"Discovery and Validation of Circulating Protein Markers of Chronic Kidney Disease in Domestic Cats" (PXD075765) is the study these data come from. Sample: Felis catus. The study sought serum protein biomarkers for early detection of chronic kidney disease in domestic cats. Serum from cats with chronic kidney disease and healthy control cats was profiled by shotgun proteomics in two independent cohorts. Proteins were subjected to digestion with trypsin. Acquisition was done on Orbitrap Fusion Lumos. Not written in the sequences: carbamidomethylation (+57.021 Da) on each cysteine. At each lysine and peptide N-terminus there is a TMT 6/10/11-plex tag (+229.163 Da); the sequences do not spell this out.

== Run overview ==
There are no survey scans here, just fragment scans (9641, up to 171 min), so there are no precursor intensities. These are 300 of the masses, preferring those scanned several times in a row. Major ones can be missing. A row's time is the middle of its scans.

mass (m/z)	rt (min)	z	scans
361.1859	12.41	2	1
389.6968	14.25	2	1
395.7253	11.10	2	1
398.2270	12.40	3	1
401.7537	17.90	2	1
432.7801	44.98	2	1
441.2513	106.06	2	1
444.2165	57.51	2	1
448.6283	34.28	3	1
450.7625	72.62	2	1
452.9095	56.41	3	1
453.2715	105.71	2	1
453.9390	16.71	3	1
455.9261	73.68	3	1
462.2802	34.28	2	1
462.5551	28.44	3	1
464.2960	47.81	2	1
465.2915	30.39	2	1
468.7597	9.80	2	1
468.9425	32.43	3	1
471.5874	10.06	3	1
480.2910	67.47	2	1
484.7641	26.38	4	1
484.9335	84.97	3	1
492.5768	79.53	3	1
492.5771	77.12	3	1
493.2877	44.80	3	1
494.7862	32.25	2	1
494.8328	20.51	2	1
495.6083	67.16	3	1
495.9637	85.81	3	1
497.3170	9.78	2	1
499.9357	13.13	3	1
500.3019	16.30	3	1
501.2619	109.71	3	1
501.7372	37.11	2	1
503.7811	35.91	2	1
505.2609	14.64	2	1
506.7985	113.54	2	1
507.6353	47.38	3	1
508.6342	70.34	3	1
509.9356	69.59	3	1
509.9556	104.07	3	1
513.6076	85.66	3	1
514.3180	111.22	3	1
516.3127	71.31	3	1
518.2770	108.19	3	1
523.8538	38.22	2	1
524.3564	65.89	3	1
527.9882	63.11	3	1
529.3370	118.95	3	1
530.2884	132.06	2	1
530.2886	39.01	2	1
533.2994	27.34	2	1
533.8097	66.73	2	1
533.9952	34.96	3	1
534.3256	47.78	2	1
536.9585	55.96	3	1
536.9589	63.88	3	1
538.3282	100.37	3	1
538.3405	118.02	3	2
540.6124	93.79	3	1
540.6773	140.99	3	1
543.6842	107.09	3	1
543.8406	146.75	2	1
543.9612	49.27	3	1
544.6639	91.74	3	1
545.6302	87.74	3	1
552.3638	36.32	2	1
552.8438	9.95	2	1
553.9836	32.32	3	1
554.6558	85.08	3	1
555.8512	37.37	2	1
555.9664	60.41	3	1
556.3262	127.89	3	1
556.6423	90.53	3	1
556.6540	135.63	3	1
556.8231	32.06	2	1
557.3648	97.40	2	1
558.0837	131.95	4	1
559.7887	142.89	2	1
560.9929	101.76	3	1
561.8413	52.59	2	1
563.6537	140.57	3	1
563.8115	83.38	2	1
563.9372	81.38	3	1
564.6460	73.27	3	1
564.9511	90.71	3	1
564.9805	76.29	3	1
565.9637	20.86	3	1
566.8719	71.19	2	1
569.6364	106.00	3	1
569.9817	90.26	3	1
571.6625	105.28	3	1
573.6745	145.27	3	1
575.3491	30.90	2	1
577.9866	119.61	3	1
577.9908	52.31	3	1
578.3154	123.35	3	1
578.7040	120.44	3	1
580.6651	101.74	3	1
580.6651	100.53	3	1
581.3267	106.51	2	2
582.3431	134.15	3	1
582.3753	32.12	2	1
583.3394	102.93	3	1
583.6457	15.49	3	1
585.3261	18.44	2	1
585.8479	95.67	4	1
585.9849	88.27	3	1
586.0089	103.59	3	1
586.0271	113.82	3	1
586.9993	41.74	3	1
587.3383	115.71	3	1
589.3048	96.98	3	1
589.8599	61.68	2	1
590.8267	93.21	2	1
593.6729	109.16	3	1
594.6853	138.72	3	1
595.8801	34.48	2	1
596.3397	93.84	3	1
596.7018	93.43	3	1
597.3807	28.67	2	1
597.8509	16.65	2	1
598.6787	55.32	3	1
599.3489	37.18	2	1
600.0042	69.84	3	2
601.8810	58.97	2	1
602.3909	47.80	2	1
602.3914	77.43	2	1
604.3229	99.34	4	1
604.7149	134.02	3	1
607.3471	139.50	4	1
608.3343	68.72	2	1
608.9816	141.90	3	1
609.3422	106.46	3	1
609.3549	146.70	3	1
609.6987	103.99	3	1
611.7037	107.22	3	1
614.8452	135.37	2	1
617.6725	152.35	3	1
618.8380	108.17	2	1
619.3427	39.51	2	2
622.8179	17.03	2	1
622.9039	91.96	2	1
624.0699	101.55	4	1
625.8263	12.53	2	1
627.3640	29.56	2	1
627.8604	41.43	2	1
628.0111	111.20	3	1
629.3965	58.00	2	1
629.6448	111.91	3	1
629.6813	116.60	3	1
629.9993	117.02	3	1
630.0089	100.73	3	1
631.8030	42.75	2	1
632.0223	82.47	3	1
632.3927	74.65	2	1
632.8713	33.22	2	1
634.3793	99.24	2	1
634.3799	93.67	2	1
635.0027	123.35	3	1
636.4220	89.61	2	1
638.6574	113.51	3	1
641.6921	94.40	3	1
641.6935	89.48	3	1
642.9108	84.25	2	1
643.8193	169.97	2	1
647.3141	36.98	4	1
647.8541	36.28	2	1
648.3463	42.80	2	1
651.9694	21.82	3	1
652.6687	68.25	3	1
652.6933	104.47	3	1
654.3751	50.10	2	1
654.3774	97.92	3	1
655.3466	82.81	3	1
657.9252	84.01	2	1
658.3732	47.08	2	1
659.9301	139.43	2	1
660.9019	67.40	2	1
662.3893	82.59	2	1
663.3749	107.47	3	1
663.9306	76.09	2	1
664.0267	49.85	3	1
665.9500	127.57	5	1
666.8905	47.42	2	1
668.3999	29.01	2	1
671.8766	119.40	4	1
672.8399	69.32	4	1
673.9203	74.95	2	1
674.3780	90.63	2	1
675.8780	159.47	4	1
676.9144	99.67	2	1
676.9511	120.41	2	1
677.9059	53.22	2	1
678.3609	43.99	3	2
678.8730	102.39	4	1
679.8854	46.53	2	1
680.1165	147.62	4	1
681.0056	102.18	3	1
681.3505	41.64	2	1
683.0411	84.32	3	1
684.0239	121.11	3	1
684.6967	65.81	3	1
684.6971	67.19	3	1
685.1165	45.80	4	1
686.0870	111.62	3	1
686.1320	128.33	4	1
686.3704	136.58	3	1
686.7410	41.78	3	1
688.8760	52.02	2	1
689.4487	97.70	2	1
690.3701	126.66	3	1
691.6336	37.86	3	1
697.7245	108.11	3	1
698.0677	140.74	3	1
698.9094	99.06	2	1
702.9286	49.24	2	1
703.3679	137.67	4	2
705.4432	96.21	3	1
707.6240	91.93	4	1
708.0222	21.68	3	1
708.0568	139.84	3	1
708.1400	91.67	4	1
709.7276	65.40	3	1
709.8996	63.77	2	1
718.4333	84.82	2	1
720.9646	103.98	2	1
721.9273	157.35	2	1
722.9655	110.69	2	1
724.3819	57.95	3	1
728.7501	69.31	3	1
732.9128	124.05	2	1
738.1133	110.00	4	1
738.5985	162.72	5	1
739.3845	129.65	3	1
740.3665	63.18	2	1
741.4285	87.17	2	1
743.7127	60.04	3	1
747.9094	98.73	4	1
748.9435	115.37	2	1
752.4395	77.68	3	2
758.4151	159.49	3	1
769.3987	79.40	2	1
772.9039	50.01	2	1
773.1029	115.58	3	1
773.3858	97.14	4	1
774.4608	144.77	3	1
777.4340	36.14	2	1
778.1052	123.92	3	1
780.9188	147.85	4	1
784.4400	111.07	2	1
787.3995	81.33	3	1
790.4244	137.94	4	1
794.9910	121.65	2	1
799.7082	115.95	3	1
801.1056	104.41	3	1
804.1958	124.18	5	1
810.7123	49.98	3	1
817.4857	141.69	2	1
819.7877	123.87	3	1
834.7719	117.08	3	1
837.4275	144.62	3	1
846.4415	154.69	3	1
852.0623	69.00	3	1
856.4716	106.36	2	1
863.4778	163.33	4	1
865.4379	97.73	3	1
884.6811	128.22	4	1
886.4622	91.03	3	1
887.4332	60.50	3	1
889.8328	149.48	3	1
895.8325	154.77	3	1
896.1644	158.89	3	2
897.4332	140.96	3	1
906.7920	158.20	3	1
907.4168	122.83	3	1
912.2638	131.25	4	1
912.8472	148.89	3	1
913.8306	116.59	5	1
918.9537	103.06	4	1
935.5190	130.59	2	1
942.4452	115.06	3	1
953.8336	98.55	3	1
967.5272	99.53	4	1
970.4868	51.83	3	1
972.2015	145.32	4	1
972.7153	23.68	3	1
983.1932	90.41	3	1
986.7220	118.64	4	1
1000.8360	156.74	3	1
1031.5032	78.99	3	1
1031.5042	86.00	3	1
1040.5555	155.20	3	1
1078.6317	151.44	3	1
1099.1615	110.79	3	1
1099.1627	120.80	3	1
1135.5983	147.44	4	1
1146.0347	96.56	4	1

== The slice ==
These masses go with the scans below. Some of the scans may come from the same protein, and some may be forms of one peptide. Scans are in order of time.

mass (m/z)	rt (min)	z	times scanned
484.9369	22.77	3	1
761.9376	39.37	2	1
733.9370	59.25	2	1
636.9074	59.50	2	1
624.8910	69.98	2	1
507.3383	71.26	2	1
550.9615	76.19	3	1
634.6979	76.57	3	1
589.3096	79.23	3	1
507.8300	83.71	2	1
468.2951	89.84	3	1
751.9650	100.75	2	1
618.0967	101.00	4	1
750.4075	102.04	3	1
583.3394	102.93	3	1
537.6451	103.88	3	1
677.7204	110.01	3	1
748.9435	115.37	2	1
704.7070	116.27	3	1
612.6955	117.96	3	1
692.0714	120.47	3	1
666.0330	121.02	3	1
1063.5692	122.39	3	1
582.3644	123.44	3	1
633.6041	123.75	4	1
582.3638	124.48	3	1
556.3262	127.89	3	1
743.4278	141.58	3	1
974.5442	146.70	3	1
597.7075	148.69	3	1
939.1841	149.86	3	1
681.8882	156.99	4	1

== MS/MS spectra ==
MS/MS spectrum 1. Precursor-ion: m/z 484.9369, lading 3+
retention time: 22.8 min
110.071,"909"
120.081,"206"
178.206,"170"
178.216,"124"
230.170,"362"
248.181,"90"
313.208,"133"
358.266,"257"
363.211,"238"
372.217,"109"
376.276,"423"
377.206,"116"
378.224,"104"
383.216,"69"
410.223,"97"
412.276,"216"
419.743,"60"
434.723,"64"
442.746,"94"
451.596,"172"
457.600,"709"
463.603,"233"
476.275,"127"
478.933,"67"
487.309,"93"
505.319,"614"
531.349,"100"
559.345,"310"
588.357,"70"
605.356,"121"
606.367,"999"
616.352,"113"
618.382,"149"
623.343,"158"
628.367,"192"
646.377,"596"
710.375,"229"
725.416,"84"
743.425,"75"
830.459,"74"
Putative IDs: {"M(ox)VFSHTEK": "confident, 99%"}
From: Vitellogenin domain-containing protein (APOB, A0ABI7X5H2)
Interpreted peaks: 376.276 (y_1), 505.319 (y_2), 606.367 (y_3), 743.425 (y_4), 372.217 (y_4^2+), 830.459 (y_5), 377.206 (b_1), 476.275 (b_2), 623.343 (b_3), 710.375 (b_4), 358.266 (y_1-H2O), 487.309 (y_2-H2O), 588.357 (y_3-H2O), 725.416 (y_4-H2O), 363.211 (y_4-H2O^2+), 412.276 (b_2-CH4SO), 559.345 (b_3-CH4SO), 646.377 (b_4-CH4SO), 463.603 (prec-CH4SO^3+), 478.933 (prec-H2O^3+), 110.071 (imm H), 120.081 (imm F), 230.170 (intact tag)

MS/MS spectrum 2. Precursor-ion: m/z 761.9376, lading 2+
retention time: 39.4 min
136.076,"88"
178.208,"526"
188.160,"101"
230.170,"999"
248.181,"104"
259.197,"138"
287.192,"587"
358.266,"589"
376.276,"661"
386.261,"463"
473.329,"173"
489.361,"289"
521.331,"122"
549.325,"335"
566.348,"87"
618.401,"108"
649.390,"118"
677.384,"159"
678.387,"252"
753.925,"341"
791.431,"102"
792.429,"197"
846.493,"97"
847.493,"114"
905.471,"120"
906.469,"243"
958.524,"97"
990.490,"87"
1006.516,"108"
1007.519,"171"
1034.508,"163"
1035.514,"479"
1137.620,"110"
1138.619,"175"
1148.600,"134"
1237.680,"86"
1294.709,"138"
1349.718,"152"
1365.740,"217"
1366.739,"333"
Putative IDs: {"GVYQNNEIK": "confident, 99%"}
From: Vitellogenin domain-containing protein (APOB, A0ABI7X5H2)
Interpreted peaks: 376.276 (y_1), 489.361 (y_2), 618.401 (y_3), 846.493 (y_5), 1137.620 (y_7), 287.192 (b_1), 386.261 (b_2), 549.325 (b_3), 677.384 (b_4), 791.431 (b_5), 905.471 (b_6), 1034.508 (b_7), 259.197 (a_1), 358.266 (a_2), 521.331 (a_3), 649.390 (a_4), 1006.516 (a_7), 136.076 (imm Y), 230.170 (intact tag)

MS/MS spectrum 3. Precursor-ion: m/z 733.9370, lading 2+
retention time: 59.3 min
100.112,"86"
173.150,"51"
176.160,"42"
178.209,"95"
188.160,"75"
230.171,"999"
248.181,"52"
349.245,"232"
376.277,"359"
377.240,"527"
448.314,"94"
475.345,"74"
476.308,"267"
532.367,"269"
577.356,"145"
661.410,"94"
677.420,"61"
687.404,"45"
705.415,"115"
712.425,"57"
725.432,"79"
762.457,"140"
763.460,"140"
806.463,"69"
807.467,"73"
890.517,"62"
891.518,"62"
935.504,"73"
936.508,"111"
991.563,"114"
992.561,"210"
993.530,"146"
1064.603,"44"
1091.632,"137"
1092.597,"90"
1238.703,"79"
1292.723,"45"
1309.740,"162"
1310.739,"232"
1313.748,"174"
Putative IDs: {"FVTQTEGVK": "confident, 99%"}
From: Vitellogenin domain-containing protein (APOB, A0ABI7X5H2)
Interpreted peaks: 376.277 (y_1), 475.345 (y_2), 532.367 (y_3), 661.410 (y_4), 762.457 (y_5), 890.517 (y_6), 991.563 (y_7), 377.240 (b_1), 476.308 (b_2), 577.356 (b_3), 705.415 (b_4), 806.463 (b_5), 935.504 (b_6), 687.404 (b_4-H2O), 349.245 (a_1), 448.314 (a_2), 677.420 (a_4), 230.171 (intact tag), 891.518 (y_6 isotope)

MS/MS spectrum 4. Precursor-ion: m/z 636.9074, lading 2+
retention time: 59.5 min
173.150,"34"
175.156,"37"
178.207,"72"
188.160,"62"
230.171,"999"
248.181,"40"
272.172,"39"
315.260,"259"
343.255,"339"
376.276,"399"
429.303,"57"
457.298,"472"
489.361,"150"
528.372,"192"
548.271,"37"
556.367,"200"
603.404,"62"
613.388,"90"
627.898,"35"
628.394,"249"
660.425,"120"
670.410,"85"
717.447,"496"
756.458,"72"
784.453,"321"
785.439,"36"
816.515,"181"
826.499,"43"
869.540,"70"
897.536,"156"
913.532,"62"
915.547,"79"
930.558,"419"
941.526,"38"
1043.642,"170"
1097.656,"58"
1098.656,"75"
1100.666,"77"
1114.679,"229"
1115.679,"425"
Putative IDs: {"LNVGGNIK": "confident, 99%"}
From: Vitellogenin domain-containing protein (APOB, A0ABI7X5H2)
Interpreted peaks: 376.276 (y_1), 489.361 (y_2), 603.404 (y_3), 660.425 (y_4), 717.447 (y_5), 816.515 (y_6), 930.558 (y_7), 343.255 (b_1), 457.298 (b_2), 556.367 (b_3), 613.388 (b_4), 670.410 (b_5), 784.453 (b_6), 897.536 (b_7), 913.532 (y_7-NH3), 315.260 (a_1), 429.303 (a_2), 528.372 (a_3), 756.458 (a_6), 869.540 (a_7), 627.898 (prec-H2O^2+), 628.394 (prec-NH3^2+), 230.171 (intact tag)

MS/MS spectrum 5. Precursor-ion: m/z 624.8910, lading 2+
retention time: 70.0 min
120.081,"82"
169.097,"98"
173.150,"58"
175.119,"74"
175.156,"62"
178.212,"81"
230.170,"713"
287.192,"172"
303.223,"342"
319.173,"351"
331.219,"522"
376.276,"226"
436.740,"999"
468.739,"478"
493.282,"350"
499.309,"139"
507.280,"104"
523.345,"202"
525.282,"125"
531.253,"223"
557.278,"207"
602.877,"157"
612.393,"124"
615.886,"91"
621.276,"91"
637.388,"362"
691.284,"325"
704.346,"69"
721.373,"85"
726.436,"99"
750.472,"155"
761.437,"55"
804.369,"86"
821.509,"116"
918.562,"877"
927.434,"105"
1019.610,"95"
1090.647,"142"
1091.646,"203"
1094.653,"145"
Putative IDs: {"TPAINFK": "confident, 99%"}
From: Vitellogenin domain-containing protein (APOB, A0ABI7X5H2)
Interpreted peaks: 376.276 (y_1), 523.345 (y_2), 637.388 (y_3), 750.472 (y_4), 821.509 (y_5), 918.562 (y_6), 331.219 (b_1), 499.309 (b_3), 612.393 (b_4), 726.436 (b_5), 303.223 (a_1), 615.886 (prec-H2O^2+), 120.081 (imm F), 230.170 (intact tag)

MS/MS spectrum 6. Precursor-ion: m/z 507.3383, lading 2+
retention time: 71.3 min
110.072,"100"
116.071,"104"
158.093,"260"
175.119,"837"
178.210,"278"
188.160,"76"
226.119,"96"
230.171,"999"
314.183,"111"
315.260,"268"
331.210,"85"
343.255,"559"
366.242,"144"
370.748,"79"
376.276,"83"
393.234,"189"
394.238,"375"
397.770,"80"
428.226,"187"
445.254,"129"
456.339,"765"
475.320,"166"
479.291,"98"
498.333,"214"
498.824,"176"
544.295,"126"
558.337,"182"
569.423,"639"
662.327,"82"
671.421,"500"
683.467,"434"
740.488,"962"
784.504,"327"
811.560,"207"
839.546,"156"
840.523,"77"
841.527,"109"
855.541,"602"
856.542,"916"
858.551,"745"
Putative IDs: {"LLLNGVR": "confident, 99%"}
From: Vitellogenin domain-containing protein (APOB, A0ABI7X5H2)
Interpreted peaks: 175.119 (y_1), 331.210 (y_3), 445.254 (y_4), 558.337 (y_5), 671.421 (y_6), 343.255 (b_1), 456.339 (b_2), 569.423 (b_3), 683.467 (b_4), 740.488 (b_5), 158.093 (y_1-NH3), 314.183 (y_3-NH3), 428.226 (y_4-NH3), 315.260 (a_1), 498.333 (prec-H2O^2+), 498.824 (prec-NH3^2+), 230.171 (intact tag)

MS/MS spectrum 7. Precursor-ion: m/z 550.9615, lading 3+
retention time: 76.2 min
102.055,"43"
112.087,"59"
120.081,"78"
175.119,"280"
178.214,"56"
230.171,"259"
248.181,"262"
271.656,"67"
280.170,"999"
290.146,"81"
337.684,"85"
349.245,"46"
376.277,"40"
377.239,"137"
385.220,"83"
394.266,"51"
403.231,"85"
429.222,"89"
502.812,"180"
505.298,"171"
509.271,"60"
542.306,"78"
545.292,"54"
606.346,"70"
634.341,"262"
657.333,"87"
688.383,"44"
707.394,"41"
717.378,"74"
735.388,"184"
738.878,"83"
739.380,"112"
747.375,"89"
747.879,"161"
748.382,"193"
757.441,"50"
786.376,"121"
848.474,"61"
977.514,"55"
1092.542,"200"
Putative IDs: {"FQETLEDIRDR": "confident, 99%"}
From: Vitellogenin domain-containing protein (APOB, A0ABI7X5H2)
Interpreted peaks: 175.119 (y_1), 290.146 (y_2), 280.170 (y_4^2+), 337.684 (y_5^2+), 509.271 (y_8^2+), 377.239 (b_1), 505.298 (b_2), 634.341 (b_3), 735.388 (b_4), 848.474 (b_5), 977.514 (b_6), 1092.542 (b_7), 738.878 (b_10^2+), 429.222 (y_3-NH3), 542.306 (y_4-NH3), 271.656 (y_4-NH3^2+), 657.333 (y_5-NH3), 786.376 (y_6-NH3), 717.378 (b_4-H2O), 349.245 (a_1), 606.346 (a_3), 707.394 (a_4), 385.220 (int DIR), 102.055 (imm E), 112.087 (imm R-NH3), 120.081 (imm F), 230.171 (intact tag), 739.380 (b_10^2+ isotope)

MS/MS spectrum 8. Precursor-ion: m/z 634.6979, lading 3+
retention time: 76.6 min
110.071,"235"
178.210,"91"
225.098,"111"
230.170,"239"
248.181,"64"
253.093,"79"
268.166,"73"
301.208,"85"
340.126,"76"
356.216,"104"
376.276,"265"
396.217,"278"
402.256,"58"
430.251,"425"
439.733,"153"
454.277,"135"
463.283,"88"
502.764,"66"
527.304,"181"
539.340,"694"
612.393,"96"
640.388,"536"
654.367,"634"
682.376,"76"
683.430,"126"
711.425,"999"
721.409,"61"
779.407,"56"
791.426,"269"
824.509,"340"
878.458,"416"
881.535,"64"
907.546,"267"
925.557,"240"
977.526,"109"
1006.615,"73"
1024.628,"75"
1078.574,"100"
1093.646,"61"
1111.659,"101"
Putative IDs: {"AEPLALTVSHDYK": "confident, 99%"}
From: Vitellogenin domain-containing protein (APOB, A0ABI7X5H2)
Interpreted peaks: 376.276 (y_1), 539.340 (y_2), 654.367 (y_3), 791.426 (y_4), 396.217 (y_4^2+), 878.458 (y_5), 439.733 (y_5^2+), 977.526 (y_6), 1078.574 (y_7), 301.208 (b_1), 430.251 (b_2), 527.304 (b_3), 640.388 (b_4), 711.425 (b_5), 824.509 (b_6), 925.557 (b_7), 1024.628 (b_8), 1111.659 (b_9), 682.376 (b_11^2+), 907.546 (b_7-H2O), 1006.615 (b_8-H2O), 1093.646 (b_9-H2O), 402.256 (a_2), 612.393 (a_4), 683.430 (a_5), 225.098 (int SH), 253.093 (int HD), 340.126 (int SHD), 110.071 (imm H), 230.170 (intact tag)

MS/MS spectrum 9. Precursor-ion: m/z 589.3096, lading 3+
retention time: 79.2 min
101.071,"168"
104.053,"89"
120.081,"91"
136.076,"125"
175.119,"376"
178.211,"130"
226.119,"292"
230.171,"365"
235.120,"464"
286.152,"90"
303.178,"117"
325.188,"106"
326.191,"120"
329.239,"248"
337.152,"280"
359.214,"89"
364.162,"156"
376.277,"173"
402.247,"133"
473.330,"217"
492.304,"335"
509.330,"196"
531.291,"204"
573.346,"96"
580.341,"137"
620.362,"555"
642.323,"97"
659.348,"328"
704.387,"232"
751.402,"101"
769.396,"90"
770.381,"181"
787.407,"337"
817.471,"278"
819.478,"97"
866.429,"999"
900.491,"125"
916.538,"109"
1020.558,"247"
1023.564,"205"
Putative IDs: {"VYQMDIQQEVQR": "confident, 99%"}
From: Vitellogenin domain-containing protein (APOB, A0ABI7X5H2)
Interpreted peaks: 175.119 (y_1), 303.178 (y_2), 402.247 (y_3), 531.291 (y_4), 659.348 (y_5), 787.407 (y_6), 900.491 (y_7), 329.239 (b_1), 492.304 (b_2), 620.362 (b_3), 751.402 (b_4), 866.429 (b_5), 286.152 (y_2-NH3), 642.323 (y_5-NH3), 769.396 (y_6-H2O), 770.381 (y_6-NH3), 101.071 (imm Q), 104.053 (imm M), 136.076 (imm Y), 230.171 (intact tag)

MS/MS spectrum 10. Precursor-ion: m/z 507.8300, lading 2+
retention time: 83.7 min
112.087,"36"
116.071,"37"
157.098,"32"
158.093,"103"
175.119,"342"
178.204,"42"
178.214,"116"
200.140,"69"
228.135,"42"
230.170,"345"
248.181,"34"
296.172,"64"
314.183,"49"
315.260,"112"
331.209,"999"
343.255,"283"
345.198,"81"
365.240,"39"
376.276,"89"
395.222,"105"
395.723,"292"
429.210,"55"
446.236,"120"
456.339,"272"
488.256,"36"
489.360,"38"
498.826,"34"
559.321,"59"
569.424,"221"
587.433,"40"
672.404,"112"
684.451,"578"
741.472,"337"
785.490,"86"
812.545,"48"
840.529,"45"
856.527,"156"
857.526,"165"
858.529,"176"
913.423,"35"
Against scan 6, the neutral mass is about 0.98 Da heavier. Recurring here: scan 6's b_1, b_2, b_3, y_1 and y_3. Moved by the same mass: scan 6's b_4 to 684.451, b_5 to 741.472, y_4 to 446.236, y_5 to 559.321, y_6 to 672.404.
Putative IDs: {"LLLN(deam)GVR": "confident, 99%"}
From: Vitellogenin domain-containing protein (APOB, A0ABI7X5H2)
Interpreted peaks: 175.119 (y_1), 331.209 (y_3), 446.236 (y_4), 559.321 (y_5), 672.404 (y_6), 343.255 (b_1), 456.339 (b_2), 569.424 (b_3), 684.451 (b_4), 741.472 (b_5), 158.093 (y_1-NH3), 314.183 (y_3-NH3), 429.210 (y_4-NH3), 315.260 (a_1), 498.826 (prec-H2O^2+), 157.098 (int GV), 112.087 (imm R-NH3), 230.170 (intact tag)

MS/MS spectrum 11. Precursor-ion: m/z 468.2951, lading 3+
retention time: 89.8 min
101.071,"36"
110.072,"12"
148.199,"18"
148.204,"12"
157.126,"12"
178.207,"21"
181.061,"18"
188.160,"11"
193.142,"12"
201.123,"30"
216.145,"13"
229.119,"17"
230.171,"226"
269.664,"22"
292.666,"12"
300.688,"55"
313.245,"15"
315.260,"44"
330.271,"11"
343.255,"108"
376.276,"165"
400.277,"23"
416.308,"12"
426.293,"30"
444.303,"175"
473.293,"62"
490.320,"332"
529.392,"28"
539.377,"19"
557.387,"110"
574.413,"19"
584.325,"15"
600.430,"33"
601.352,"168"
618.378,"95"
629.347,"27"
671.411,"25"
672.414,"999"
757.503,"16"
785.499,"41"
Putative IDs: {"LTLDIQNK": "confident, 99%"}
From: Vitellogenin domain-containing protein (APOB, A0ABI7X5H2)
Interpreted peaks: 376.276 (y_1), 490.320 (y_2), 618.378 (y_3), 343.255 (b_1), 444.303 (b_2), 557.387 (b_3), 672.414 (b_4), 785.499 (b_5), 473.293 (y_2-NH3), 601.352 (y_3-NH3), 426.293 (b_2-H2O), 539.377 (b_3-H2O), 315.260 (a_1), 416.308 (a_2), 529.392 (a_3), 757.503 (a_5), 201.123 (int LD-CO), 229.119 (int LD), 101.071 (imm Q), 230.171 (intact tag)

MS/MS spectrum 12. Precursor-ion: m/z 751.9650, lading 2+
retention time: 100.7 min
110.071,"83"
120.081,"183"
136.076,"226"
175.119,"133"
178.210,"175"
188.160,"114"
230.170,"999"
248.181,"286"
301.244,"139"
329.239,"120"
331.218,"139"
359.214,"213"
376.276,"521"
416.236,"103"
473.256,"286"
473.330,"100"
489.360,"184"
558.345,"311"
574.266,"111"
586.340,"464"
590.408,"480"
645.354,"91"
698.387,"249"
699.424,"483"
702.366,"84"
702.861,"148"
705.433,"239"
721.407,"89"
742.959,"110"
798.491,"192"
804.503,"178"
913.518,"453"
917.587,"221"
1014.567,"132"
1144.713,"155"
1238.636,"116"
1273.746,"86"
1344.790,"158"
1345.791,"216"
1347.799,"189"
Putative IDs: {"EGGILVDTLK": "confident, 99%"}
From: Vitellogenin domain-containing protein (APOB, A0ABI7X5H2)
Interpreted peaks: 376.276 (y_1), 489.360 (y_2), 590.408 (y_3), 705.433 (y_4), 804.503 (y_5), 917.587 (y_6), 1144.713 (y_9), 359.214 (b_1), 416.236 (b_2), 473.256 (b_3), 586.340 (b_4), 699.424 (b_5), 798.491 (b_6), 913.518 (b_7), 1014.567 (b_8), 331.218 (a_1), 558.345 (a_4), 742.959 (prec-H2O^2+), 230.170 (intact tag)

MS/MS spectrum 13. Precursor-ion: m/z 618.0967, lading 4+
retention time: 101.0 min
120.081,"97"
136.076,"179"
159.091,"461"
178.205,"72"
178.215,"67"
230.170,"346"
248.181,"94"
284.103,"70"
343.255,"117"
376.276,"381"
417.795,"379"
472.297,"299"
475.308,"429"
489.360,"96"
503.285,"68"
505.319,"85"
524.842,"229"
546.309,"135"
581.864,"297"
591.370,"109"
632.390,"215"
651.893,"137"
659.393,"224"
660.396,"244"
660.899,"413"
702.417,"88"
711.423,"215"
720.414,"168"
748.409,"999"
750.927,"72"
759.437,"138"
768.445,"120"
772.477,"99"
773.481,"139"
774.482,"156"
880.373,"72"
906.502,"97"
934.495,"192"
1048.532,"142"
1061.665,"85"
Putative IDs: {"IEFEWNTGTNVDTKK": "confident, 99%"}
From: Vitellogenin domain-containing protein (APOB, A0ABI7X5H2)
Interpreted peaks: 376.276 (y_1), 417.795 (y_3^2+), 475.308 (y_4^2+), 524.842 (y_5^2+), 581.864 (y_6^2+), 632.390 (y_7^2+), 660.899 (y_8^2+), 711.423 (y_9^2+), 768.445 (y_10^2+), 343.255 (b_1), 472.297 (b_2), 748.409 (b_4), 934.495 (b_5), 1048.532 (b_6), 651.893 (y_8-H2O^2+), 702.417 (y_9-H2O^2+), 759.437 (y_10-H2O^2+), 591.370 (a_3), 720.414 (a_4), 120.081 (imm F), 159.091 (imm W), 230.170 (intact tag)

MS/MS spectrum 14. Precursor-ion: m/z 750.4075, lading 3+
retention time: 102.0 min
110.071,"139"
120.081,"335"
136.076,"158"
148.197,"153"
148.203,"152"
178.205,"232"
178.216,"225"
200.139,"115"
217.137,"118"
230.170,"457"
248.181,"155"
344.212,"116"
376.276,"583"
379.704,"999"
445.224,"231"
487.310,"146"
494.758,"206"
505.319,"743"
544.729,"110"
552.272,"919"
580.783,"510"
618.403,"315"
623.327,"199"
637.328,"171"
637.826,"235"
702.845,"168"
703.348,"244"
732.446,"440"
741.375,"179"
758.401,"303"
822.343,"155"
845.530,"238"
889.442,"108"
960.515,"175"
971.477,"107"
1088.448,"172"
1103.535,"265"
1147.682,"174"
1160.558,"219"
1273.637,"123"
Putative IDs: {"REQDMVN(deam)GIMLNIEK": "confident, 99%"}
From: Vitellogenin domain-containing protein (APOB, A0ABI7X5H2)
Interpreted peaks: 376.276 (y_1), 505.319 (y_2), 618.403 (y_3), 732.446 (y_4), 845.530 (y_5), 758.401 (b_4), 379.704 (b_4^2+), 889.442 (b_5), 445.224 (b_5^2+), 494.758 (b_6^2+), 1103.535 (b_7), 552.272 (b_7^2+), 1160.558 (b_8), 580.783 (b_8^2+), 1273.637 (b_9), 637.328 (b_9^2+), 702.845 (b_10^2+), 487.310 (y_2-H2O), 741.375 (b_4-NH3), 971.477 (b_6-NH3), 230.170 (intact tag), 637.826 (b_9^2+ isotope), 703.348 (b_10^2+ isotope)

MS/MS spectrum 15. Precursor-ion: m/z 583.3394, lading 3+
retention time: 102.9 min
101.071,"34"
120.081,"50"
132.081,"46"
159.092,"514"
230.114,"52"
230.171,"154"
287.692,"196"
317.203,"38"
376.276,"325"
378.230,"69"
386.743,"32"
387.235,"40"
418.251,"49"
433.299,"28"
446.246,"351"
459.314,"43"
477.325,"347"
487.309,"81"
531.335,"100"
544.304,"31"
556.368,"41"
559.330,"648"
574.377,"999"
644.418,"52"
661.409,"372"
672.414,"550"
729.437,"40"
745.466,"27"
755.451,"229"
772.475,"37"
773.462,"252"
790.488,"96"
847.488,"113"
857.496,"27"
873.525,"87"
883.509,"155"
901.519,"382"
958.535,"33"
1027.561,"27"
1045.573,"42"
Putative IDs: {"SEILTQWSPTK": "confident, 99%"}
From: Vitellogenin domain-containing protein (APOB, A0ABI7X5H2)
Interpreted peaks: 376.276 (y_1), 477.325 (y_2), 574.377 (y_3), 287.692 (y_3^2+), 661.409 (y_4), 847.488 (y_5), 317.203 (b_1), 446.246 (b_2), 559.330 (b_3), 672.414 (b_4), 773.462 (b_5), 901.519 (b_6), 459.314 (y_2-H2O), 556.368 (y_3-H2O), 755.451 (b_5-H2O), 883.509 (b_6-H2O), 418.251 (a_2), 531.335 (a_3), 644.418 (a_4), 745.466 (a_5), 873.525 (a_6), 230.114 (int TQ), 101.071 (imm Q), 159.092 (imm W), 230.171 (intact tag)

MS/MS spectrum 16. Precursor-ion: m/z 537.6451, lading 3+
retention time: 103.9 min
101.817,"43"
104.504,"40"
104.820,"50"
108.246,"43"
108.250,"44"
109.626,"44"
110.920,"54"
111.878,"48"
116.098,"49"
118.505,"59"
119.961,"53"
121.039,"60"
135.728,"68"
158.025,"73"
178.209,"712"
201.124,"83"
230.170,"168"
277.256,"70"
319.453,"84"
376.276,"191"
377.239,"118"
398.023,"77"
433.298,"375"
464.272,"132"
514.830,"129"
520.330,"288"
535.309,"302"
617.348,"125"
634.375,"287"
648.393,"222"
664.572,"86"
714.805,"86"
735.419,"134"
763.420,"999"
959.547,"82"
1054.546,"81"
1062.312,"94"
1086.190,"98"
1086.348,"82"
Putative IDs: {"FSALDLTNSGK": "confident, 99%"}
From: Vitellogenin domain-containing protein (APOB, A0ABI7X5H2)
Interpreted peaks: 376.276 (y_1), 433.298 (y_2), 520.330 (y_3), 634.375 (y_4), 735.419 (y_5), 377.239 (b_1), 464.272 (b_2), 535.309 (b_3), 648.393 (b_4), 763.420 (b_5), 617.348 (y_4-NH3), 959.547 (b_7-H2O), 230.170 (intact tag)

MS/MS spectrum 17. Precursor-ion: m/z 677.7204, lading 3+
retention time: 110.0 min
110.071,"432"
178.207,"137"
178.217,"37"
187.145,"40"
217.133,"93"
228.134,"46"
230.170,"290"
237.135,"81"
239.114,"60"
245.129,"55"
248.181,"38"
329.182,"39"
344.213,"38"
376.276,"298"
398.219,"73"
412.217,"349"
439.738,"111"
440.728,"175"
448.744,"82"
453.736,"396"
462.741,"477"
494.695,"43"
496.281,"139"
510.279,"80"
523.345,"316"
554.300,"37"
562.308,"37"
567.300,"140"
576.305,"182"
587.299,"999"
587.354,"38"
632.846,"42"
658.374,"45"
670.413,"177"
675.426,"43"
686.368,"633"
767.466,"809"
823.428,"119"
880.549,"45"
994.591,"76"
Putative IDs: {"NQDVHTINLPFFK": "confident, 99%"}
From: Vitellogenin domain-containing protein (APOB, A0ABI7X5H2)
Interpreted peaks: 376.276 (y_1), 523.345 (y_2), 670.413 (y_3), 767.466 (y_4), 880.549 (y_5), 994.591 (y_6), 344.213 (b_1), 587.299 (b_3), 686.368 (b_4), 823.428 (b_5), 412.217 (b_5^2+), 462.741 (b_6^2+), 576.305 (b_8^2+), 632.846 (b_9^2+), 453.736 (b_6-H2O^2+), 510.279 (b_7-H2O^2+), 567.300 (b_8-H2O^2+), 658.374 (a_4), 217.133 (int PF-CO), 228.134 (int IN), 237.135 (int VH), 239.114 (int HT), 245.129 (int PF), 329.182 (int TIN), 110.071 (imm H), 230.170 (intact tag)

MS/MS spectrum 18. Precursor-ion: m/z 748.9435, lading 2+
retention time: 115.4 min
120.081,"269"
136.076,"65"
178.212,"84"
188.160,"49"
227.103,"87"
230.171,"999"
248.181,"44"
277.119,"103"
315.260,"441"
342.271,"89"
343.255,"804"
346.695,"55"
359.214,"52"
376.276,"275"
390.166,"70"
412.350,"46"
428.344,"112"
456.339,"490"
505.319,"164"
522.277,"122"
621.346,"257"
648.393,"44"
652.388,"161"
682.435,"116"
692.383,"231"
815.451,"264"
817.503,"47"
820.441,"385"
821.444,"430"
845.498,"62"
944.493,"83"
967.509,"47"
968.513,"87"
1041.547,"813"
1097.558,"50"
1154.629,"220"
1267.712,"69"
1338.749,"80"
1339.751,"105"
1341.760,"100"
Putative IDs: {"ILPEYFEK": "confident, 99%"}
From: Vitellogenin domain-containing protein (APOB, A0ABI7X5H2)
Interpreted peaks: 376.276 (y_1), 505.319 (y_2), 652.388 (y_3), 815.451 (y_4), 944.493 (y_5), 1041.547 (y_6), 1154.629 (y_7), 343.255 (b_1), 456.339 (b_2), 682.435 (b_4), 845.498 (b_5), 315.260 (a_1), 428.344 (a_2), 817.503 (a_5), 227.103 (int PE), 277.119 (int FE), 390.166 (int PEY), 120.081 (imm F), 136.076 (imm Y), 230.171 (intact tag)

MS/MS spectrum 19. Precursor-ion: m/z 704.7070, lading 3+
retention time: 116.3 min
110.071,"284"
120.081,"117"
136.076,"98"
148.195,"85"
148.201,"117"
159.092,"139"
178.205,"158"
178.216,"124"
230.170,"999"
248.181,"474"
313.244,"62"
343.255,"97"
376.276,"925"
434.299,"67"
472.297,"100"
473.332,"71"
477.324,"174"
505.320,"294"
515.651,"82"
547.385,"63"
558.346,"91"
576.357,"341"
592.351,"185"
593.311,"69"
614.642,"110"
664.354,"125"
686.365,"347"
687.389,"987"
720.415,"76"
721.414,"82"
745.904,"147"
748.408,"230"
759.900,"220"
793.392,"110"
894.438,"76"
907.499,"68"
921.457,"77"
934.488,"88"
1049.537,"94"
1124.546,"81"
Against scan 13, the neutral mass is about 357.26 Da lighter. The peaks in common include that scan's b_1, b_2, b_4, b_5 and y_1.
Putative IDs: {"IEFEWNTGTNVDTK": "confident, 99%"}
From: Vitellogenin domain-containing protein (APOB, A0ABI7X5H2)
Interpreted peaks: 376.276 (y_1), 477.324 (y_2), 592.351 (y_3), 343.255 (b_1), 472.297 (b_2), 748.408 (b_4), 934.488 (b_5), 720.415 (a_4), 120.081 (imm F), 159.092 (imm W), 230.170 (intact tag)

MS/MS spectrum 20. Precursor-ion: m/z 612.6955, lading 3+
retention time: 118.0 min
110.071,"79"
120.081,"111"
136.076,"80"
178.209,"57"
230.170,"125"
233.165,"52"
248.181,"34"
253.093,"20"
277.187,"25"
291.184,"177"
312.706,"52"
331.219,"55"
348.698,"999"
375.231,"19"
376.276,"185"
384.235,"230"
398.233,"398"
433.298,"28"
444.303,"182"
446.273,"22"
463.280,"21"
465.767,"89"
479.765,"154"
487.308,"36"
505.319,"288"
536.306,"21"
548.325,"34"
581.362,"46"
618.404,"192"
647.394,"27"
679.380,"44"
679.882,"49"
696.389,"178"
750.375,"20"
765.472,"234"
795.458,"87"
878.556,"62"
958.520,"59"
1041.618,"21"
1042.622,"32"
Putative IDs: {"TIHDVYLFIEK": "confident, 99%"}
From: Vitellogenin domain-containing protein (APOB, A0ABI7X5H2)
Interpreted peaks: 376.276 (y_1), 505.319 (y_2), 618.404 (y_3), 765.472 (y_4), 878.556 (y_5), 1041.618 (y_6), 331.219 (b_1), 444.303 (b_2), 581.362 (b_3), 291.184 (b_3^2+), 696.389 (b_4), 348.698 (b_4^2+), 795.458 (b_5), 398.233 (b_5^2+), 958.520 (b_6), 479.765 (b_6^2+), 536.306 (b_7^2+), 487.308 (y_2-H2O), 253.093 (int HD), 110.071 (imm H), 120.081 (imm F), 136.076 (imm Y), 230.170 (intact tag)

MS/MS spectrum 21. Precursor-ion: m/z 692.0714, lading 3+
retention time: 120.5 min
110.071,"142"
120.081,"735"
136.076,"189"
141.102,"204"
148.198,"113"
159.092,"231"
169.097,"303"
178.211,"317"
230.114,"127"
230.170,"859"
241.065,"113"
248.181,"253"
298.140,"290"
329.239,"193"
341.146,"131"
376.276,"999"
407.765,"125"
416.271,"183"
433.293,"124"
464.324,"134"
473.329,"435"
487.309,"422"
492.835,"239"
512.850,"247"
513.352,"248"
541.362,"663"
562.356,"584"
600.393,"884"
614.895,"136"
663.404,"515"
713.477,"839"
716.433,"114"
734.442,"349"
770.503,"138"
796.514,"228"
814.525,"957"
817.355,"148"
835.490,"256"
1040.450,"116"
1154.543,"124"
Putative IDs: {"VSALLTPAEQTATWK": "confident, 99%"}
From: Vitellogenin domain-containing protein (APOB, A0ABI7X5H2)
Interpreted peaks: 376.276 (y_1), 562.356 (y_2), 663.404 (y_3), 734.442 (y_4), 835.490 (y_5), 329.239 (b_1), 416.271 (b_2), 487.309 (b_3), 600.393 (b_4), 713.477 (b_5), 814.525 (b_6), 716.433 (y_4-H2O), 796.514 (b_6-H2O), 141.102 (int PA-CO), 169.097 (int PA), 230.114 (int QT), 298.140 (int PAE), 159.092 (imm W), 230.170 (intact tag)

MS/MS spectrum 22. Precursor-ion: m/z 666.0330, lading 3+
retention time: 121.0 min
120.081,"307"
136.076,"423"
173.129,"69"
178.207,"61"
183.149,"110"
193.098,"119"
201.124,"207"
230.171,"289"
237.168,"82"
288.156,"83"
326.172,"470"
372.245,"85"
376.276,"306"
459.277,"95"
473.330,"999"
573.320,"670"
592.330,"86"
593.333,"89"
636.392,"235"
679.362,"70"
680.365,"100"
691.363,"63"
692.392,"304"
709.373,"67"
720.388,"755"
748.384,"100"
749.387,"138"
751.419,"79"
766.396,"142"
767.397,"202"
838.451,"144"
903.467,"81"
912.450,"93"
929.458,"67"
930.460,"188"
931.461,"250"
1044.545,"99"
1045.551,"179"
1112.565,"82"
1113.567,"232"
Putative IDs: {"AASNFPLDLSDYPK": "confident, 99%"}
From: Vitellogenin domain-containing protein (APOB, A0ABI7X5H2)
Interpreted peaks: 376.276 (y_1), 473.330 (y_2), 237.168 (y_2^2+), 636.392 (y_3), 751.419 (y_4), 838.451 (y_5), 372.245 (b_2), 459.277 (b_3), 573.320 (b_4), 720.388 (b_5), 1045.551 (b_8), 692.392 (a_5), 173.129 (int LS-CO), 201.124 (int LS), 326.172 (int PLD), 120.081 (imm F), 136.076 (imm Y), 230.171 (intact tag)

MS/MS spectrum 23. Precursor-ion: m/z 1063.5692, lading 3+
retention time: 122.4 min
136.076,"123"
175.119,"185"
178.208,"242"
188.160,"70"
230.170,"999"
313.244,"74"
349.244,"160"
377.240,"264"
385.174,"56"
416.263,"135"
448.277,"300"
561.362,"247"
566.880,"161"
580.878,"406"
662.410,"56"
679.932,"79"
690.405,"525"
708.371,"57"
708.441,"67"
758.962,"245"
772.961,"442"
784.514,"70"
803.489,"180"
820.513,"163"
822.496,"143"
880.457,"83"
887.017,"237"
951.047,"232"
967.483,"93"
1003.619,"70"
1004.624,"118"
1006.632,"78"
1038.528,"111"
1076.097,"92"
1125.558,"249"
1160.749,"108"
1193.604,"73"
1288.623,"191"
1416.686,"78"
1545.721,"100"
Putative IDs: {"FALELKPTGEVEQYSASATYELQR": "confident, 99%"}
From: Vitellogenin domain-containing protein (APOB, A0ABI7X5H2)
Interpreted peaks: 175.119 (y_1), 416.263 (y_3), 708.371 (y_5), 880.457 (y_7), 967.483 (y_8), 1038.528 (y_9), 1125.558 (y_10), 1288.623 (y_11), 1416.686 (y_12), 1545.721 (y_13), 1193.604 (y_19^2+), 377.240 (b_1), 448.277 (b_2), 561.362 (b_3), 690.405 (b_4), 803.489 (b_5), 1160.749 (b_6), 580.878 (b_6^2+), 679.932 (b_8^2+), 708.441 (b_9^2+), 772.961 (b_10^2+), 822.496 (b_11^2+), 887.017 (b_12^2+), 951.047 (b_13^2+), 1076.097 (b_15^2+), 349.244 (a_1), 662.410 (a_4), 385.174 (int PTGE), 136.076 (imm Y), 230.170 (intact tag)

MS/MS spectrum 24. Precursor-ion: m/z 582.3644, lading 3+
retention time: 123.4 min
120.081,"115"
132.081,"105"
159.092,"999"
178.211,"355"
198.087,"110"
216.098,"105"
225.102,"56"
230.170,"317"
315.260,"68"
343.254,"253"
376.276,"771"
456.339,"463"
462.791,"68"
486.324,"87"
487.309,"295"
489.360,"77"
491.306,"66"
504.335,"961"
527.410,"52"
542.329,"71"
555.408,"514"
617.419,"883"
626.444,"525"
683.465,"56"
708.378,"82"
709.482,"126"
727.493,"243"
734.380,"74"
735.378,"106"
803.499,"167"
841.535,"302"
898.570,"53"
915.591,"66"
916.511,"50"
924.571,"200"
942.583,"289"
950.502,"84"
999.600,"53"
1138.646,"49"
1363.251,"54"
Putative IDs: {"LIVATNTWLQK": "confident, 99%"}
From: Vitellogenin domain-containing protein (APOB, A0ABI7X5H2)
Interpreted peaks: 376.276 (y_1), 504.335 (y_2), 617.419 (y_3), 803.499 (y_4), 343.254 (b_1), 456.339 (b_2), 555.408 (b_3), 626.444 (b_4), 727.493 (b_5), 841.535 (b_6), 942.583 (b_7), 486.324 (y_2-H2O), 487.309 (y_2-NH3), 709.482 (b_5-H2O), 924.571 (b_7-H2O), 315.260 (a_1), 527.410 (a_3), 198.087 (int TN-H2O), 216.098 (int TN), 159.092 (imm W), 230.170 (intact tag)

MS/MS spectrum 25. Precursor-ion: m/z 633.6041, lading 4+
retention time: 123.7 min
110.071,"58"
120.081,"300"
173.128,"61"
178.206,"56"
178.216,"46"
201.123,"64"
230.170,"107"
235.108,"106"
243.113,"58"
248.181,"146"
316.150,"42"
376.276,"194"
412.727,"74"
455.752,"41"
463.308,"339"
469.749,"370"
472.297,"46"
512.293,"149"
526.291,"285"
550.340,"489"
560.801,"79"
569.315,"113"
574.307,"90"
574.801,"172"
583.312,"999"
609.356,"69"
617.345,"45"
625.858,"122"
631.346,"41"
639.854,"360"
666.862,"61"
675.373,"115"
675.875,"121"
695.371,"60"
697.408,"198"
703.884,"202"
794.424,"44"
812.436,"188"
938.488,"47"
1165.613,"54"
Putative IDs: {"LEHTNNLNIAGLSLDFSSK": "confident, 99%"}
From: Vitellogenin domain-containing protein (APOB, A0ABI7X5H2)
Interpreted peaks: 376.276 (y_1), 463.308 (y_2), 550.340 (y_3), 697.408 (y_4), 812.436 (y_5), 472.297 (b_2), 609.356 (b_3), 412.727 (b_5^2+), 938.488 (b_6), 469.749 (b_6^2+), 526.291 (b_7^2+), 1165.613 (b_8), 583.312 (b_8^2+), 639.854 (b_9^2+), 675.373 (b_10^2+), 703.884 (b_11^2+), 794.424 (y_5-H2O), 574.307 (b_8-H2O^2+), 574.801 (b_8-NH3^2+), 631.346 (b_9-NH3^2+), 666.862 (b_10-NH3^2+), 695.371 (b_11-NH3^2+), 173.128 (int LS-CO), 201.123 (int LS), 235.108 (int FS), 316.150 (int SLD), 110.071 (imm H), 120.081 (imm F), 230.170 (intact tag), 675.875 (b_10^2+ isotope)

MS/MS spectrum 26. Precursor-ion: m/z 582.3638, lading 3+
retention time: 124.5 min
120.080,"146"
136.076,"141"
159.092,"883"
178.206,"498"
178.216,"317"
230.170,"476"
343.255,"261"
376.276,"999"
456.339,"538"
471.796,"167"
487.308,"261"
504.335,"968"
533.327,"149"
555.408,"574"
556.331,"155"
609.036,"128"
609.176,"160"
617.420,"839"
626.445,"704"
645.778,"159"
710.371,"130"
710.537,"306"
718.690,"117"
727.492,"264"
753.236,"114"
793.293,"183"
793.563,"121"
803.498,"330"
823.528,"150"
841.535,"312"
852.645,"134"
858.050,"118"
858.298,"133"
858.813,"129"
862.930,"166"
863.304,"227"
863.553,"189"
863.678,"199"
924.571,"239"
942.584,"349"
Same precursor as scan 24. Recurring here: scan 24's b_4, b_5, b_6, b_7, y_1, y_2, y_3 and y_4.
Putative IDs: {"LIVATNTWLQK": "confident, 99%"}
From: Vitellogenin domain-containing protein (APOB, A0ABI7X5H2)
Interpreted peaks: 376.276 (y_1), 504.335 (y_2), 617.420 (y_3), 803.498 (y_4), 343.255 (b_1), 456.339 (b_2), 555.408 (b_3), 626.445 (b_4), 727.492 (b_5), 841.535 (b_6), 942.584 (b_7), 487.308 (y_2-NH3), 823.528 (b_6-H2O), 924.571 (b_7-H2O), 159.092 (imm W), 230.170 (intact tag)

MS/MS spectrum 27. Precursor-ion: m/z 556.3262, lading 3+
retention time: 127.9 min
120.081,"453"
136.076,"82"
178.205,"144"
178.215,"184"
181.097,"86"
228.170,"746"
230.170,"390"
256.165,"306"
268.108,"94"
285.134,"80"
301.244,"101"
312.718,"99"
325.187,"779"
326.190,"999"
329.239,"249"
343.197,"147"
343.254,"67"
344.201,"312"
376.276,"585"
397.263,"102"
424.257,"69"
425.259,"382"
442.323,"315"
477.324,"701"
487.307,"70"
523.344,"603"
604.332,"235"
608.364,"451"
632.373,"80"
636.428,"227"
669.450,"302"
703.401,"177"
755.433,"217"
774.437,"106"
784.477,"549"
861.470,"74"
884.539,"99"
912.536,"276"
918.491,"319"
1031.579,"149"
Putative IDs: {"VINIDQFMTK": "confident, 99%"}
From: Vitellogenin domain-containing protein (APOB, A0ABI7X5H2)
Interpreted peaks: 376.276 (y_1), 477.324 (y_2), 608.364 (y_3), 755.433 (y_4), 329.239 (b_1), 442.323 (b_2), 669.450 (b_4), 784.477 (b_5), 912.536 (b_6), 301.244 (a_1), 884.539 (a_6), 120.081 (imm F), 230.170 (intact tag)

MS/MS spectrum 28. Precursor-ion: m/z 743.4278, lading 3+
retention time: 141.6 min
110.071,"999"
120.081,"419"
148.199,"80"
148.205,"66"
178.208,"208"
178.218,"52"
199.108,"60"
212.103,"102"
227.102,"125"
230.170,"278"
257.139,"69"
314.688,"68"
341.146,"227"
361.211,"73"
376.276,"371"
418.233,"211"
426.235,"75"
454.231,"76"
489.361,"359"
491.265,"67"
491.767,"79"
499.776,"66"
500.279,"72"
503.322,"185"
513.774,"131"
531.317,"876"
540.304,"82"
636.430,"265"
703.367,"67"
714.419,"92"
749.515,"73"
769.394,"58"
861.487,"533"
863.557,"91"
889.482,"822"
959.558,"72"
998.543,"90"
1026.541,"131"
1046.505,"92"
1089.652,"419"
Putative IDs: {"MGLPNFHIPENLFLK": "confident, 99%"}
From: Vitellogenin domain-containing protein (APOB, A0ABI7X5H2)
Interpreted peaks: 376.276 (y_1), 489.361 (y_2), 636.430 (y_3), 749.515 (y_4), 863.557 (y_5), 1089.652 (y_7), 361.211 (b_1), 418.233 (b_2), 531.317 (b_3), 889.482 (b_6), 1026.541 (b_7), 513.774 (b_7^2+), 503.322 (a_3), 861.487 (a_6), 998.543 (a_7), 199.108 (int PE-CO), 212.103 (int PN), 227.102 (int PE), 341.146 (int PEN), 454.231 (int IPEN), 110.071 (imm H), 120.081 (imm F), 230.170 (intact tag)

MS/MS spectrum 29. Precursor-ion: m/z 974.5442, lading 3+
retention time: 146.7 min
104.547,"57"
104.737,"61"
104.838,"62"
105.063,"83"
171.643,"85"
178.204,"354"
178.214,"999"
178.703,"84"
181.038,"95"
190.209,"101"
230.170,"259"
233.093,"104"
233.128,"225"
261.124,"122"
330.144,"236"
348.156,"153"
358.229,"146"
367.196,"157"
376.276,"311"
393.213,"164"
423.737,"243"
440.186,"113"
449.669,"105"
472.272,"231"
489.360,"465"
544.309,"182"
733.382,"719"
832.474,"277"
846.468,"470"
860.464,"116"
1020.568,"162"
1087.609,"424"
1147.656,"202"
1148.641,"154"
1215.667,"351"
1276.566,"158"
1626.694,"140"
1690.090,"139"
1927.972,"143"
Putative IDs: {"QNFNLQLQPYSLVTTLNNDLK": "confident, 99%"}
From: Vitellogenin domain-containing protein (APOB, A0ABI7X5H2)
Interpreted peaks: 376.276 (y_1), 489.360 (y_2), 832.474 (y_5), 1147.656 (y_8), 358.229 (b_1), 472.272 (b_2), 733.382 (b_4), 846.468 (b_5), 1087.609 (b_7), 1215.667 (b_8), 233.128 (int PY-CO), 261.124 (int PY), 330.144 (int PYS-H2O), 348.156 (int PYS), 230.170 (intact tag)

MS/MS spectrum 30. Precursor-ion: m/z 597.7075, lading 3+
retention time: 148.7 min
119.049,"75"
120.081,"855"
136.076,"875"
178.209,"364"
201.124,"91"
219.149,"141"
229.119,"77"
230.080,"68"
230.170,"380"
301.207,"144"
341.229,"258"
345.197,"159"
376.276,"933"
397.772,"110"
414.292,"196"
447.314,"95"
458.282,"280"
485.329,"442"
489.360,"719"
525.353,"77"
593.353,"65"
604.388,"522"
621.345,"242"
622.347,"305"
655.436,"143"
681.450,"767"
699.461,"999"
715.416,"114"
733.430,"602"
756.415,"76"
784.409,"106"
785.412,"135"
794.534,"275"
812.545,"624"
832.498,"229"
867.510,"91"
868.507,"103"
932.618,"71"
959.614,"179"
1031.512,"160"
Putative IDs: {"AIALTLFVEDIK": "confident, 99%"}
From: Vitellogenin domain-containing protein (APOB, A0ABI7X5H2)
Interpreted peaks: 376.276 (y_1), 489.360 (y_2), 604.388 (y_3), 733.430 (y_4), 832.498 (y_5), 301.207 (b_1), 414.292 (b_2), 485.329 (b_3), 699.461 (b_5), 812.545 (b_6), 959.614 (b_7), 715.416 (y_4-H2O), 681.450 (b_5-H2O), 794.534 (b_6-H2O), 201.124 (int VE-CO), 229.119 (int VE), 120.081 (imm F), 230.170 (intact tag)

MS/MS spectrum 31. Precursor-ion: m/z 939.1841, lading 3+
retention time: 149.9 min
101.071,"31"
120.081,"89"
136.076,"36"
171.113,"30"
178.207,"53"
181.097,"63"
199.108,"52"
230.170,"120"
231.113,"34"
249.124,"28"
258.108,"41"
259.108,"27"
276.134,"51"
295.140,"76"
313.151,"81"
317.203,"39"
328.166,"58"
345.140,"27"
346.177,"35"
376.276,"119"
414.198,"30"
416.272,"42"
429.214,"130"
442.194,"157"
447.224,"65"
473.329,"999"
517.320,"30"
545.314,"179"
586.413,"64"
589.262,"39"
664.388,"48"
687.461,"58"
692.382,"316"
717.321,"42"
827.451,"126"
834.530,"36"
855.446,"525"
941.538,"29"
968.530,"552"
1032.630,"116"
Putative IDs: {"SVEFYLPSQEFQVPTFTIPK": "confident, 99%"}
From: Vitellogenin domain-containing protein (APOB, A0ABI7X5H2)
Interpreted peaks: 376.276 (y_1), 473.329 (y_2), 586.413 (y_3), 687.461 (y_4), 834.530 (y_5), 1032.630 (y_7), 317.203 (b_1), 416.272 (b_2), 545.314 (b_3), 692.382 (b_4), 855.446 (b_5), 968.530 (b_6), 517.320 (a_3), 664.388 (a_4), 827.451 (a_5), 171.113 (int PT-CO), 181.097 (int PT-H2O), 199.108 (int PT), 231.113 (int TF-H2O), 249.124 (int TF), 258.108 (int QE), 276.134 (int FQ), 295.140 (int PSQ-H2O), 313.151 (int PSQ), 328.166 (int PTF-H2O), 345.140 (int SQE), 346.177 (int PTF), 442.194 (int PSQE), 447.224 (int PTFT), 589.262 (int PSQEF), 717.321 (int PSQEFQ), 101.071 (imm Q), 120.081 (imm F), 136.076 (imm Y), 230.170 (intact tag)

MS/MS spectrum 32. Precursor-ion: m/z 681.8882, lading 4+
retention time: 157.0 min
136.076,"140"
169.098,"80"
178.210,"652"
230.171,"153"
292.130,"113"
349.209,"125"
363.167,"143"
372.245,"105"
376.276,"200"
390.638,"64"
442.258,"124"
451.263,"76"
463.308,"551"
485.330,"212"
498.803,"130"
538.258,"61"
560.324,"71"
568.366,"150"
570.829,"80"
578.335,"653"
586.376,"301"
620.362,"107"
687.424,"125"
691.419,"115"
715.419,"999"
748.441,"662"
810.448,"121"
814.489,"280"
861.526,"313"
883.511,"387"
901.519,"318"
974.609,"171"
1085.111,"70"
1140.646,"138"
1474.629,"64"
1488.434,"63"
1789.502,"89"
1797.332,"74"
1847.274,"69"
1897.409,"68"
Putative IDs: {"AALTEVSLGSVYQAMILGLDSK": "confident, 99%"}
From: Vitellogenin domain-containing protein (APOB, A0ABI7X5H2)
Interpreted peaks: 376.276 (y_1), 463.308 (y_2), 578.335 (y_3), 691.419 (y_4), 748.441 (y_5), 861.526 (y_6), 974.609 (y_7), 372.245 (b_2), 485.330 (b_3), 586.376 (b_4), 715.419 (b_5), 814.489 (b_6), 901.519 (b_7), 560.324 (y_3-H2O), 568.366 (b_4-H2O), 883.511 (b_7-H2O), 1140.646 (b_10-H2O), 687.424 (a_5), 292.130 (int YQ), 363.167 (int YQA), 136.076 (imm Y), 230.171 (intact tag)

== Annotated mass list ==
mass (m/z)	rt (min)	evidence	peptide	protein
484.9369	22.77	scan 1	M(ox)VFSHTEK	APOB
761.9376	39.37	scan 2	GVYQNNEIK	APOB
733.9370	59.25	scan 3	FVTQTEGVK	APOB
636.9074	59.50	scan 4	LNVGGNIK	APOB
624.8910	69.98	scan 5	TPAINFK	APOB
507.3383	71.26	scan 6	LLLNGVR	APOB
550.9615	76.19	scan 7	FQETLEDIRDR	APOB
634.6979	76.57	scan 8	AEPLALTVSHDYK	APOB
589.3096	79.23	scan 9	VYQMDIQQEVQR	APOB
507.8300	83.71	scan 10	LLLN(deam)GVR	APOB
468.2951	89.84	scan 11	LTLDIQNK	APOB
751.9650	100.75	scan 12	EGGILVDTLK	APOB
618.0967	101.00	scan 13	IEFEWNTGTNVDTKK	APOB
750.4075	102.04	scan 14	REQDMVN(deam)GIMLNIEK	APOB
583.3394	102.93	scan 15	SEILTQWSPTK	APOB
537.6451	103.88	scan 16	FSALDLTNSGK	APOB
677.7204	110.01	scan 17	NQDVHTINLPFFK	APOB
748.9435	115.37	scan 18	ILPEYFEK	APOB
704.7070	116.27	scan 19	IEFEWNTGTNVDTK	APOB
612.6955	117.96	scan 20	TIHDVYLFIEK	APOB
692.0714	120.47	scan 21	VSALLTPAEQTATWK	APOB
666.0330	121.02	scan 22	AASNFPLDLSDYPK	APOB
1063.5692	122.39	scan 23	FALELKPTGEVEQYSASATYELQR	APOB
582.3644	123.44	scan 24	LIVATNTWLQK	APOB
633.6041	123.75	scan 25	LEHTNNLNIAGLSLDFSSK	APOB
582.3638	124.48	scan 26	LIVATNTWLQK	APOB
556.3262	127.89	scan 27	VINIDQFMTK	APOB
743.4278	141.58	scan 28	MGLPNFHIPENLFLK	APOB
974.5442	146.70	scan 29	QNFNLQLQPYSLVTTLNNDLK	APOB
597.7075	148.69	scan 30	AIALTLFVEDIK	APOB
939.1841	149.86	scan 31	SVEFYLPSQEFQVPTFTIPK	APOB
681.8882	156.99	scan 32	AALTEVSLGSVYQAMILGLDSK	APOB

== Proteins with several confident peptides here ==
- Scans 1, 2, 3, 4, 5, 6, 7, 8, 9, 10, 11, 12, 13, 14, 15, 16, 17, 18, 19, 20, 21, 22, 23, 24, 25, 26, 27, 28, 29, 30, 31 and 32: 30 peptides of Vitellogenin domain-containing protein (APOB, A0ABI7X5H2). These scans cover residues 741-755, 793-799, 996-1038, 1087-1094, 1130-1140, 1169-1197, 1225-1235, 1261-1275, 1313-1339, 1430-1437, 1698-1719, 1746-1764, 1777-1808, 1816-1832, 1930-1942, 1963-1977, 2058-2078, 2096-2105, 2220-2230, 2458-2469 and 2507-2529 of its 4441 residues.